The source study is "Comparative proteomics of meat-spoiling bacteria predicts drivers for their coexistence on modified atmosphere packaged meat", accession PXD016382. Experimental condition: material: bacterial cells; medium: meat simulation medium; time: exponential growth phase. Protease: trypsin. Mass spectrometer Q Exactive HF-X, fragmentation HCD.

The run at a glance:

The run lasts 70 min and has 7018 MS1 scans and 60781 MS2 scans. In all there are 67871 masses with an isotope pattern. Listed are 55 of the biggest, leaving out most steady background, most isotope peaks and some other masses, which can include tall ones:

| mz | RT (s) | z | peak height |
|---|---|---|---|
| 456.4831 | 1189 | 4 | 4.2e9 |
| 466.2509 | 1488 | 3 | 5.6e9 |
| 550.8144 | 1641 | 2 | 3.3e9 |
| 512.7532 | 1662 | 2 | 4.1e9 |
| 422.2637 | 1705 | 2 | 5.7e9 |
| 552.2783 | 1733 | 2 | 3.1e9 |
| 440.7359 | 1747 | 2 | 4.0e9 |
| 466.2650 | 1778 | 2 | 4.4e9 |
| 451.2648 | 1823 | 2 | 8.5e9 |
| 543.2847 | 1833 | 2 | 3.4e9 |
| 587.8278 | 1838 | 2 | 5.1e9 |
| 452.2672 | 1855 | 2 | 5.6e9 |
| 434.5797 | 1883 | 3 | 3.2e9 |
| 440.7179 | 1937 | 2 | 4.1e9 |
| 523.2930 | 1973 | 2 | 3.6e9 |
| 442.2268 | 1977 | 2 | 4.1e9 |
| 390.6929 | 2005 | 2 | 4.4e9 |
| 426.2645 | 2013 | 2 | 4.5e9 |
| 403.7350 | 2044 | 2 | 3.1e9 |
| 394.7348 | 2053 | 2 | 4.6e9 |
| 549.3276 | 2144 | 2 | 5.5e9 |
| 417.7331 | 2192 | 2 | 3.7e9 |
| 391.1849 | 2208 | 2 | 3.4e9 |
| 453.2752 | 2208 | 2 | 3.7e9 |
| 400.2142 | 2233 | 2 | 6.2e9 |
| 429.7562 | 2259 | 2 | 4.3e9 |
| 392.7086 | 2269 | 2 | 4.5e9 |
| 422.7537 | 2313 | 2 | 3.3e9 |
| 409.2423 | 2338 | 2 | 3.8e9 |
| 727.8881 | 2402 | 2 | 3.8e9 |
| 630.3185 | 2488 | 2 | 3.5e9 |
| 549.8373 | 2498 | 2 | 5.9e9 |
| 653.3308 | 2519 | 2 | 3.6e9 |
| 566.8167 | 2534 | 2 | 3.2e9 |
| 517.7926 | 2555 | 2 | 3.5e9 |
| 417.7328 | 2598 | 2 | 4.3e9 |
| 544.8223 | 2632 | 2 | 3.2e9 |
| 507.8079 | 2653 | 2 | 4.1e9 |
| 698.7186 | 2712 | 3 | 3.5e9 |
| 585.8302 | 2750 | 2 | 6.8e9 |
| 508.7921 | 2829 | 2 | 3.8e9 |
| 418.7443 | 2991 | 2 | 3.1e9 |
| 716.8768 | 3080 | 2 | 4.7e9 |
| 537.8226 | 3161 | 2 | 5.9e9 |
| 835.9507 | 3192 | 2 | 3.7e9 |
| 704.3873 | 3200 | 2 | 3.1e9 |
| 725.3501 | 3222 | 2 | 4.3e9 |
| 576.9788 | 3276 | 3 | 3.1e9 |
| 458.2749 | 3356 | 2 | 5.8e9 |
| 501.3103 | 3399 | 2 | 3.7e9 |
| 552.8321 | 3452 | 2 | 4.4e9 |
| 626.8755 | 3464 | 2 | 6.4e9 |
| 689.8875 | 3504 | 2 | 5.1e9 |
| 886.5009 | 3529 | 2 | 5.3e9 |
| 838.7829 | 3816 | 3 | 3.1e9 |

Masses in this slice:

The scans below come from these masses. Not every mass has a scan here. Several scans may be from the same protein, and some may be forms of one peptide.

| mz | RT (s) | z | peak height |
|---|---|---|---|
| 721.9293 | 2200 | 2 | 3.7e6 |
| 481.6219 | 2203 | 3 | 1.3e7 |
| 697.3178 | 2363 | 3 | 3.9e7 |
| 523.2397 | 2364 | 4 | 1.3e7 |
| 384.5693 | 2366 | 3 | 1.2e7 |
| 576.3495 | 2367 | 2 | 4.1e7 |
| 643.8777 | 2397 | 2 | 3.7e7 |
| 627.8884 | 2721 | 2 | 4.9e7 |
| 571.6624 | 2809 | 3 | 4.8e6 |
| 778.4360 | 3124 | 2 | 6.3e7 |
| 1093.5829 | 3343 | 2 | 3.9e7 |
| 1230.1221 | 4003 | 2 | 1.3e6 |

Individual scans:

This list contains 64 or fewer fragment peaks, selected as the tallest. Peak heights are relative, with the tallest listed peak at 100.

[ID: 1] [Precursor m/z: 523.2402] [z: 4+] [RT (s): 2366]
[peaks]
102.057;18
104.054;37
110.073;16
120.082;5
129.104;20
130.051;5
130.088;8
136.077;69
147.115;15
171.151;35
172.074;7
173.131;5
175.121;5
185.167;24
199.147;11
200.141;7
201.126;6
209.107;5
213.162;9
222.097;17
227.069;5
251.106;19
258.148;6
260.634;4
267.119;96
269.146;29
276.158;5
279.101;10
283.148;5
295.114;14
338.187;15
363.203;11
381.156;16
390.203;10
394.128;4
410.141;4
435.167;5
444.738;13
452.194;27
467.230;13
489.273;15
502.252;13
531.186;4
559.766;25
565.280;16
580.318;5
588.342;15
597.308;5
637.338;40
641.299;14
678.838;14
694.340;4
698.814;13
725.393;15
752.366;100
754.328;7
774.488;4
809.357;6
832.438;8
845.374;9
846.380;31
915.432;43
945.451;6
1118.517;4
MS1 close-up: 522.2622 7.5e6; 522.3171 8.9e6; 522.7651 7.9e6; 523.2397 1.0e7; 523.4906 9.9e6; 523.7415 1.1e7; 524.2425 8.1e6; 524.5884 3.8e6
Peak identities: 147.115: y1 | 276.158: y2 | 390.203: y3 | 489.273: y4 | 588.342: y5 | 363.203: y6 2+ | 444.738: y7 2+ | 502.252: y8 2+ | 1118.517: y9 | 559.766: y9 2+ | 641.299: y10 2+ | 698.814: y11 2+ | 381.156: b3 | 452.194: b4 | 565.280: b5 | 809.357: b7 | 129.104: y1-H2O | 130.088: y1-NH3 | 258.148: y2-H2O | 754.328: y12-H2O 2+ | 227.069: b2-NH3 | 435.167: b4-NH3 | 394.128: internal DYD | 531.186: internal DDYH | 102.057: E immonium | 110.073: H immonium | 136.077: Y immonium
Putative IDs: {"DQHALEDYDDYHVVNEK": "99%"}

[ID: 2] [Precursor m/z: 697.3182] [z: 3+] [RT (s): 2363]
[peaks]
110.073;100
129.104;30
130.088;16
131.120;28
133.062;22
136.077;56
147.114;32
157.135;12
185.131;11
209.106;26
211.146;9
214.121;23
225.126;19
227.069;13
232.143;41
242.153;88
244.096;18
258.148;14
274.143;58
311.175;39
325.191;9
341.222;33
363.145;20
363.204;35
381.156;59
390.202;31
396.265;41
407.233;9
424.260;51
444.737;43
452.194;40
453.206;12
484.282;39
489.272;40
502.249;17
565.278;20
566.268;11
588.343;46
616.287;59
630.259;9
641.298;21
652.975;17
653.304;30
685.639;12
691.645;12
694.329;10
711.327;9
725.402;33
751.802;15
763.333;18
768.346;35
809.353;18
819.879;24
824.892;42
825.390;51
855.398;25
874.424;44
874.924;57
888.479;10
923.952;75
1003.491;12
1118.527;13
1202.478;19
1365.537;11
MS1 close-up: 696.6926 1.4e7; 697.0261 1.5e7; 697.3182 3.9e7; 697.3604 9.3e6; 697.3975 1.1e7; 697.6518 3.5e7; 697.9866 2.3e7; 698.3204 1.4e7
The same neutral mass as scan 1, at another charge and at about the same time. Shared peaks include that scan's y3, y4, y5, y6 2+, y7 2+, y8 2+, y9 and y10 2+.
Peak identities: 147.114: y1 | 390.202: y3 | 489.272: y4 | 588.343: y5 | 725.402: y6 | 363.204: y6 2+ | 444.737: y7 2+ | 1003.491: y8 | 502.249: y8 2+ | 1118.527: y9 | 641.298: y10 2+ | 763.333: y12 2+ | 819.879: y13 2+ | 855.398: y14 2+ | 616.287: y15 3+ | 244.096: b2 | 381.156: b3 | 452.194: b4 | 565.278: b5 | 694.329: b6 | 809.353: b7 | 1202.478: b10 | 1365.537: b11 | 751.802: b12 2+ | 129.104: y1-H2O | 130.088: y1-NH3 | 258.148: y2-H2O | 227.069: b2-NH3 | 363.145: b3-H2O | 691.645: precursor-NH3 3+ | 157.135: internal AL-CO | 185.131: internal AL | 209.106: internal HA | 214.121: internal VN | 110.073: H immonium | 136.077: Y immonium
Putative IDs: {"DQHALEDYDDYHVVNEK": "99%"}

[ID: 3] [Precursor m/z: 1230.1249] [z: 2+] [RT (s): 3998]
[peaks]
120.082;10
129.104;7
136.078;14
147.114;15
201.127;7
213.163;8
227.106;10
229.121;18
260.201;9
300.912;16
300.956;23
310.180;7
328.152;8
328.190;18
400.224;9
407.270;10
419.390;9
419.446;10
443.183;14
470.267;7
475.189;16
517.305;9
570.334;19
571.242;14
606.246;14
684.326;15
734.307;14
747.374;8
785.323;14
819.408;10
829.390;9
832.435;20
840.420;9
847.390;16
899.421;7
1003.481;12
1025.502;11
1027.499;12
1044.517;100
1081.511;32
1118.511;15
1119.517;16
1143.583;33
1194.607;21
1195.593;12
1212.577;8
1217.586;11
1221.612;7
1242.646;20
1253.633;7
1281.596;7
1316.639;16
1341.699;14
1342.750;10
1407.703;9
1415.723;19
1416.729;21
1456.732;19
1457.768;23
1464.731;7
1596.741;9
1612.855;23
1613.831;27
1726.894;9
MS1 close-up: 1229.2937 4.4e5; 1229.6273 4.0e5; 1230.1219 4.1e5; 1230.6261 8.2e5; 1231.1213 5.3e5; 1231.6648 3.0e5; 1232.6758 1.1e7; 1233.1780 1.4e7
Peak identities: 147.114: y1 | 260.201: y2 | 407.270: y3 | 570.334: y4 | 832.435: y6 | 1044.517: y8 | 1143.583: y9 | 1242.646: y10 | 1341.699: y11 | 1456.732: y12 | 1612.855: y14 | 606.246: b5 | 734.307: b6 | 847.390: b7 | 1003.481: b9 | 1118.511: b10 | 1217.586: b11 | 1316.639: b12 | 1415.723: b13 | 129.104: y1-H2O | 1027.499: y8-NH3 | 829.390: b7-H2O | 1221.612: precursor-NH3 2+ | 227.106: internal PE | 328.152: internal PET | 443.183: internal PETD | 475.189: internal PDFD | 571.242: internal PETDQ | 684.326: internal PETDQL | 785.323: internal PDFDYF | 120.082: F immonium | 136.078: Y immonium | 1119.517: b10 isotope | 1416.729: b13 isotope
Putative IDs: {"YPETDQLGVDVVVPDFDYFIK": "98%"}

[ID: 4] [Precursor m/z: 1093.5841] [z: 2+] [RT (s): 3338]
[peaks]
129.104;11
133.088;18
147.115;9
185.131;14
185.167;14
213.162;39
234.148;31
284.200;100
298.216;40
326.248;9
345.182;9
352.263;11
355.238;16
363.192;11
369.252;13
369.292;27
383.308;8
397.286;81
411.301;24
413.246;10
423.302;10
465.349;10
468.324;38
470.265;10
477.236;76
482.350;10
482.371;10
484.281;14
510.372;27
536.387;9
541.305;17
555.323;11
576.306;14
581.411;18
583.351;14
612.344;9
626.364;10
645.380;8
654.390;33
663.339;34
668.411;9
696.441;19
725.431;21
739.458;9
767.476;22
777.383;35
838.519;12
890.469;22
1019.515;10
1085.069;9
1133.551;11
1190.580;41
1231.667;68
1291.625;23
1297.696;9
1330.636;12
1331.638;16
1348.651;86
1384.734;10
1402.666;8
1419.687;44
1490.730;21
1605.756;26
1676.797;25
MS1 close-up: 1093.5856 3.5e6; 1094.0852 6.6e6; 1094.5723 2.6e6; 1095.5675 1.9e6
Peak identities: 147.115: y1 | 234.148: y2 | 363.192: y3 | 477.236: y4 | 576.306: y5 | 663.339: y6 | 777.383: y7 | 890.469: y8 | 1019.515: y9 | 1133.551: y10 | 1190.580: y11 | 1291.625: y12 | 1348.651: y13 | 1419.687: y14 | 1490.730: y15 | 1605.756: y16 | 1676.797: y17 | 213.162: b2 | 284.200: b3 | 397.286: b4 | 510.372: b5 | 581.411: b6 | 696.441: b7 | 767.476: b8 | 838.519: b9 | 129.104: y1-H2O | 345.182: y3-H2O | 1330.636: y13-H2O | 1402.666: y14-NH3 | 185.167: a2 | 369.292: a4 | 1085.069: precursor-NH3 2+ | 185.131: internal LA | 298.216: internal LAL | 369.252: internal ALLA | 411.301: internal LALL | 413.246: internal LLAD | 1331.638: y13-H2O isotope
Putative IDs: {"VLALLADAAGTGNELNSVNESK": "99%"}

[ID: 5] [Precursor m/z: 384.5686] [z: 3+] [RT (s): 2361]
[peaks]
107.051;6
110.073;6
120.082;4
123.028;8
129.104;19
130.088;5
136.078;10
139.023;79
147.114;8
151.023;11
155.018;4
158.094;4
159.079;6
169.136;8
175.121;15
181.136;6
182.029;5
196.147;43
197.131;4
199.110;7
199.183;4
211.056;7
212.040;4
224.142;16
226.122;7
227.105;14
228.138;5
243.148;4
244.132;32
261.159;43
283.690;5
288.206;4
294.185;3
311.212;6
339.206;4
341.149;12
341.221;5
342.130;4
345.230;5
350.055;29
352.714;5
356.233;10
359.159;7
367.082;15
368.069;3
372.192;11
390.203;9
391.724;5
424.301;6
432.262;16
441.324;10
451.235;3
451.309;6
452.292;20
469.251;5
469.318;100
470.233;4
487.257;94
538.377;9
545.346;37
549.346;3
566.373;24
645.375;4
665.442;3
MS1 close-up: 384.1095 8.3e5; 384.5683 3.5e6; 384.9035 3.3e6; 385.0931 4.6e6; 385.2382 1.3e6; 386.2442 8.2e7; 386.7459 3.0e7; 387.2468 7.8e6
Peak identities: 147.114: y1 | 261.159: y2 | 390.203: y3 | 487.257: y4 | 244.132: y4 2+ | 356.233: b3 | 469.318: b4 | 566.373: b5 | 283.690: b5 2+ | 665.442: b6 | 129.104: y1-H2O | 130.088: y1-NH3 | 243.148: y2-H2O | 372.192: y3-H2O | 469.251: y4-H2O | 470.233: y4-NH3 | 339.206: b3-NH3 | 451.309: b4-H2O | 452.292: b4-NH3 | 549.346: b5-NH3 | 441.324: a4 | 538.377: a5 | 169.136: internal PV-CO | 197.131: internal PV | 199.110: internal PE-CO | 227.105: internal PE | 228.138: internal LN | 294.185: internal PVP | 341.149: internal PEN | 341.221: internal LNL
Putative IDs: {"KLNLPVPENK": "99%"}

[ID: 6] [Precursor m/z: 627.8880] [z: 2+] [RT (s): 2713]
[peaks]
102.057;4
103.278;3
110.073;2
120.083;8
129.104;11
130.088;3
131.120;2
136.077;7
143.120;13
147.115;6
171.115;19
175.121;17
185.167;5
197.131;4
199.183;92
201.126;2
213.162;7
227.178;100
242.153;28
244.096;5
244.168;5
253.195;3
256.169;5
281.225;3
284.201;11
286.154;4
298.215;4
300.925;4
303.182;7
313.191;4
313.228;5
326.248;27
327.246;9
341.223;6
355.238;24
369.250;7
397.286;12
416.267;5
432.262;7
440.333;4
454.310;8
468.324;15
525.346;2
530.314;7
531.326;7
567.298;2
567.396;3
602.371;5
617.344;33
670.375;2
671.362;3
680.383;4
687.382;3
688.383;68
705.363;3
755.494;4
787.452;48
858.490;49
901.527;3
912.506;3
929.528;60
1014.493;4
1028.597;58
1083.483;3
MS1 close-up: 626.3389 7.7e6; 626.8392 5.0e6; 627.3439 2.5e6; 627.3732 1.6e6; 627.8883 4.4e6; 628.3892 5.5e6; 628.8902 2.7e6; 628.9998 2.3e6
Peak identities: 175.121: y1 | 303.182: y2 | 416.267: y3 | 530.314: y4 | 617.344: y5 | 688.383: y6 | 787.452: y7 | 858.490: y8 | 929.528: y9 | 1028.597: y10 | 227.178: b2 | 326.248: b3 | 397.286: b4 | 468.324: b5 | 567.396: b6 | 286.154: y2-NH3 | 670.375: y6-H2O | 671.362: y6-NH3 | 912.506: y9-NH3 | 199.183: a2 | 143.120: internal VA-CO | 171.115: internal VA | 185.167: internal IV-CO | 213.162: internal IV | 242.153: internal IQ | 284.201: internal IVA | 313.191: internal AAVA | 341.223: internal VAAV | 355.238: internal IVAA
Putative IDs: {"IIVAAVASNIQR": "99%"}

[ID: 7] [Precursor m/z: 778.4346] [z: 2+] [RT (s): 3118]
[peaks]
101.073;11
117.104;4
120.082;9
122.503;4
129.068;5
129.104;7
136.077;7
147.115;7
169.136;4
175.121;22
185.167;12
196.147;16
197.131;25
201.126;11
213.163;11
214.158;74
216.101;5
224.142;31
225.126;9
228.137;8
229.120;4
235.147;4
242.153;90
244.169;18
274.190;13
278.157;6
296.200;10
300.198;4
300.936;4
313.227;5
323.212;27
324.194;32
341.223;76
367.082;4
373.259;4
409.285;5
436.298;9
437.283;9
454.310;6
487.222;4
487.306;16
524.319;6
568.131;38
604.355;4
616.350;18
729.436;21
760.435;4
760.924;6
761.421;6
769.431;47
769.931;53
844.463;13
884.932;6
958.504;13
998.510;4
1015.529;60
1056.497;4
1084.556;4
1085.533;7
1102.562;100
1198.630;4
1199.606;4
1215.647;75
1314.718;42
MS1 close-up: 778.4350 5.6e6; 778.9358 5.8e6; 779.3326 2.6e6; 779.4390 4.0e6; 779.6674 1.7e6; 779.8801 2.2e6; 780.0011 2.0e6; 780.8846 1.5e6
Peak identities: 175.121: y1 | 274.190: y2 | 373.259: y3 | 487.306: y4 | 616.350: y5 | 729.436: y6 | 844.463: y7 | 958.504: y8 | 1015.529: y9 | 1102.562: y10 | 1215.647: y11 | 1314.718: y12 | 242.153: b2 | 341.223: b3 | 454.310: b4 | 998.510: y9-NH3 | 1084.556: y10-H2O | 1085.533: y10-NH3 | 1198.630: y11-NH3 | 224.142: b2-H2O | 225.126: b2-NH3 | 323.212: b3-H2O | 324.194: b3-NH3 | 436.298: b4-H2O | 437.283: b4-NH3 | 524.319: b5-NH3 | 101.073: a1 | 214.158: a2 | 313.227: a3 | 769.431: precursor-H2O 2+ | 185.167: internal LV-CO | 201.126: internal LS | 213.163: internal LV | 229.120: internal DI | 300.198: internal VLS | 769.931: precursor-H2O 2+ isotope
Putative IDs: {"QLVLSGNDIENVVR": "99%"}

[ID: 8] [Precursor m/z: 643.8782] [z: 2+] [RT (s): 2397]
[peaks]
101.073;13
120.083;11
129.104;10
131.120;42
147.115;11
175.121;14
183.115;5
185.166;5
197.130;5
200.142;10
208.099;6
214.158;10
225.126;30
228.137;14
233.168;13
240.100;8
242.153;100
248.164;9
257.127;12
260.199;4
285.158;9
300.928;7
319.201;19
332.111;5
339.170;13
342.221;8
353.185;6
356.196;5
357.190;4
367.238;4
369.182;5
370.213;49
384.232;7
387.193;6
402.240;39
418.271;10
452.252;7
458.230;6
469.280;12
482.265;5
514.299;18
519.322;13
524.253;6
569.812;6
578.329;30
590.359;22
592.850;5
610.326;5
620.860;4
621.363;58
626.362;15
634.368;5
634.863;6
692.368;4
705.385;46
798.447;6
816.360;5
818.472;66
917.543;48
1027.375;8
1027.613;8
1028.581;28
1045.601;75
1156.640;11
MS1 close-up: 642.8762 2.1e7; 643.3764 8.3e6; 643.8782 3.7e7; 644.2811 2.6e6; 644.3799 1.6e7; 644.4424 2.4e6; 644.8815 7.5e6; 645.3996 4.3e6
Peak identities: 147.115: y1 | 248.164: y2 | 319.201: y3 | 418.271: y4 | 519.322: y5 | 590.359: y6 | 705.385: y7 | 818.472: y8 | 917.543: y9 | 1045.601: y10 | 242.153: b2 | 370.213: b3 | 469.280: b4 | 129.104: y1-H2O | 1028.581: y10-NH3 | 514.299: y10-H2O 2+ | 1156.640: y11-NH3 | 578.329: y11-H2O 2+ | 225.126: b2-NH3 | 353.185: b3-NH3 | 452.252: b4-NH3 | 214.158: a2 | 342.221: a3 | 200.142: internal QV-CO | 228.137: internal QV | 257.127: internal QQ | 356.196: internal QQV | 387.193: internal DATV | 101.073: Q immonium
Putative IDs: {"IQQVIDATVATK": "99%"}

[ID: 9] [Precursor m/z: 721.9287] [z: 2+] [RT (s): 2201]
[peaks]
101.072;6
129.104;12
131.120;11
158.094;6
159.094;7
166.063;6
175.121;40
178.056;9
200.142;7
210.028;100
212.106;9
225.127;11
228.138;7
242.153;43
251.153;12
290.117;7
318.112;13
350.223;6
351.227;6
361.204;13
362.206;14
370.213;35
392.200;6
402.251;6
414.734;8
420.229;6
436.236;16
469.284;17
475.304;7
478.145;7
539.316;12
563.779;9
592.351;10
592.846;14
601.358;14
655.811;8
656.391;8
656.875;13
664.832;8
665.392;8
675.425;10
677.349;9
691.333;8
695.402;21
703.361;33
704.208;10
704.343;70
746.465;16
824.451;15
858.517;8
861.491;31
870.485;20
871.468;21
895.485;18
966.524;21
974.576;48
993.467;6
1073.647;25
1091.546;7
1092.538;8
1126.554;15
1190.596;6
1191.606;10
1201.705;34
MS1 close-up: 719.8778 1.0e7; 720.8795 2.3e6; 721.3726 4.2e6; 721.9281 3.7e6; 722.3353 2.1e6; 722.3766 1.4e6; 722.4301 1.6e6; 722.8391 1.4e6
Against scan 8, the neutral mass is about 156.10 Da heavier. Recurring here: that scan's b2, b3 and b4. Moved by the same mass: that scan's y3 to 475.304 (y4 here), y5 to 675.425 (y6 here), y6 to 746.465 (y7 here), y7 to 861.491 (y8 here), y8 to 974.576 (y9 here).
Peak identities: 175.121: y1 | 475.304: y4 | 675.425: y6 | 746.465: y7 | 861.491: y8 | 974.576: y9 | 1073.647: y10 | 1201.705: y11 | 601.358: y11 2+ | 665.392: y12 2+ | 242.153: b2 | 370.213: b3 | 469.284: b4 | 158.094: y1-NH3 | 592.351: y11-H2O 2+ | 592.846: y11-NH3 2+ | 656.875: y12-NH3 2+ | 225.127: b2-NH3 | 101.072: Q immonium
Putative IDs: {"IQQVIDATVATKR": "99%"}

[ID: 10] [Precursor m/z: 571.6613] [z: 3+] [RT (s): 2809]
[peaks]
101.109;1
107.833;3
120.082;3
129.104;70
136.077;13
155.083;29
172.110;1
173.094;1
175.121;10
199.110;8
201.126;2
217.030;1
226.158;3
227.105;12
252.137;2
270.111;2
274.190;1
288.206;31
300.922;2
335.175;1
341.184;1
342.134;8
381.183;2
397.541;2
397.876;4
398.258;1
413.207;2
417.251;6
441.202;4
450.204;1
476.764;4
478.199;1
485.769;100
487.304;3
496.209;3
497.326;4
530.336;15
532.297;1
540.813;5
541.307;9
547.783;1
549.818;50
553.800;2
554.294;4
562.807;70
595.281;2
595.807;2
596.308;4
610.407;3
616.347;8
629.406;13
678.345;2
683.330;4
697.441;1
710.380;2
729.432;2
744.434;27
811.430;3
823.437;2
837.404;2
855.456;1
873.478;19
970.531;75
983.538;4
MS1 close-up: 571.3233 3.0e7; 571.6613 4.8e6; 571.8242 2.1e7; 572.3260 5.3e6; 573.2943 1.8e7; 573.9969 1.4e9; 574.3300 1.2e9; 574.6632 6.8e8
Peak identities: 175.121: y1 | 274.190: y2 | 487.304: y4 | 616.347: y5 | 729.432: y6 | 398.258: b3 | 497.326: b4 | 610.407: b5 | 697.441: b6 | 983.538: b9
Putative IDs: {"RQLVLSGNDIENVVR via the M+1 peak": "90%"}

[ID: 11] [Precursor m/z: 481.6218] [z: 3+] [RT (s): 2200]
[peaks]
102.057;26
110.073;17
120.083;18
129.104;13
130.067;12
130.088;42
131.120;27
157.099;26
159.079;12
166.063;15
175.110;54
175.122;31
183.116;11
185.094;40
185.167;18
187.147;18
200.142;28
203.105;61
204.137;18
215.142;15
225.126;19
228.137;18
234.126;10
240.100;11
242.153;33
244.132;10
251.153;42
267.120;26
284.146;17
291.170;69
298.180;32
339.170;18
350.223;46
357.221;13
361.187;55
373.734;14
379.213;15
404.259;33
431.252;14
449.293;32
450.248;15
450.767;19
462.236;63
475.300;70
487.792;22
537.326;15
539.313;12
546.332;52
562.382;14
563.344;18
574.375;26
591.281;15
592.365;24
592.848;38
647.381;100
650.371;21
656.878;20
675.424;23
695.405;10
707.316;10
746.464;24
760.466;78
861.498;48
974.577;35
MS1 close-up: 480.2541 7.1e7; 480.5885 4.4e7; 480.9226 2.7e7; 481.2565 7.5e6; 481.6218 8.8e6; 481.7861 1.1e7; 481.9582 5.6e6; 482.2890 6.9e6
The same neutral mass as scan 9, at another charge and at about the same time. The peaks in common include scan 9's b2, y1, y4, y6, y7, y8 and y9.
Peak identities: 175.122: y1 | 475.300: y4 | 574.375: y5 | 675.424: y6 | 746.464: y7 | 373.734: y7 2+ | 861.498: y8 | 431.252: y8 2+ | 974.577: y9 | 487.792: y9 2+ | 537.326: y10 2+ | 242.153: b2 | 592.848: y11-NH3 2+ | 656.878: y12-NH3 2+ | 225.126: b2-NH3
Putative IDs: {"IQQVIDATVATKR": "99%"}
Further peaks fit a co-eluting peptide: IHVVLGNDETGER [z=3] - 251.153: b2 | 350.223: b3 | 361.187: y3 | 449.293: b4 | 462.236: y4 | 562.382: b5 | 591.281: y5

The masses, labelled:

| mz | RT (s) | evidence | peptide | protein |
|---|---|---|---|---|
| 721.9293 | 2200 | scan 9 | IQQVIDATVATKR | Ribonuclease J (A0AB35FZ34) |
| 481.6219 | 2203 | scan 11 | IQQVIDATVATKR | Ribonuclease J (A0AB35FZ34) |
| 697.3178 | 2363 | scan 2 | DQHALEDYDDYHVVNEK | Ribonuclease J (A0AB35FZ34) |
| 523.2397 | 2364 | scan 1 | DQHALEDYDDYHVVNEK | Ribonuclease J (A0AB35FZ34) |
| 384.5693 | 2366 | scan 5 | KLNLPVPENK | Ribonuclease J (A0AB35FZ34) |
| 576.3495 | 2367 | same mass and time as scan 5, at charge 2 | KLNLPVPENK | Ribonuclease J (A0AB35FZ34) |
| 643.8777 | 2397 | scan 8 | IQQVIDATVATK | Ribonuclease J (A0AB35FZ34) |
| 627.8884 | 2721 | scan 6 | IIVAAVASNIQR | Ribonuclease J (A0AB35FZ34) |
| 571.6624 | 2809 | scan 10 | RQLVLSGNDIENVVR via the M+1 peak | Ribonuclease J (A0AB35FZ34) |
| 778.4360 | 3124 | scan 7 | QLVLSGNDIENVVR | Ribonuclease J (A0AB35FZ34) |
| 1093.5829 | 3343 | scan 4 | VLALLADAAGTGNELNSVNESK | Ribonuclease J (A0AB35FZ34) |
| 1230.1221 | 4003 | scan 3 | YPETDQLGVDVVVPDFDYFIK | Ribonuclease J (A0AB35FZ34) |

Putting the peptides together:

- Scans 1, 2, 3, 4, 5, 6, 7, 8, 9, 10 and 11: 9 peptides of Ribonuclease J (KII88_04540, A0AB35FZ34). These scans cover residues 37-57, 105-121, 186-207, 224-262 and 269-278 of its 600 residues.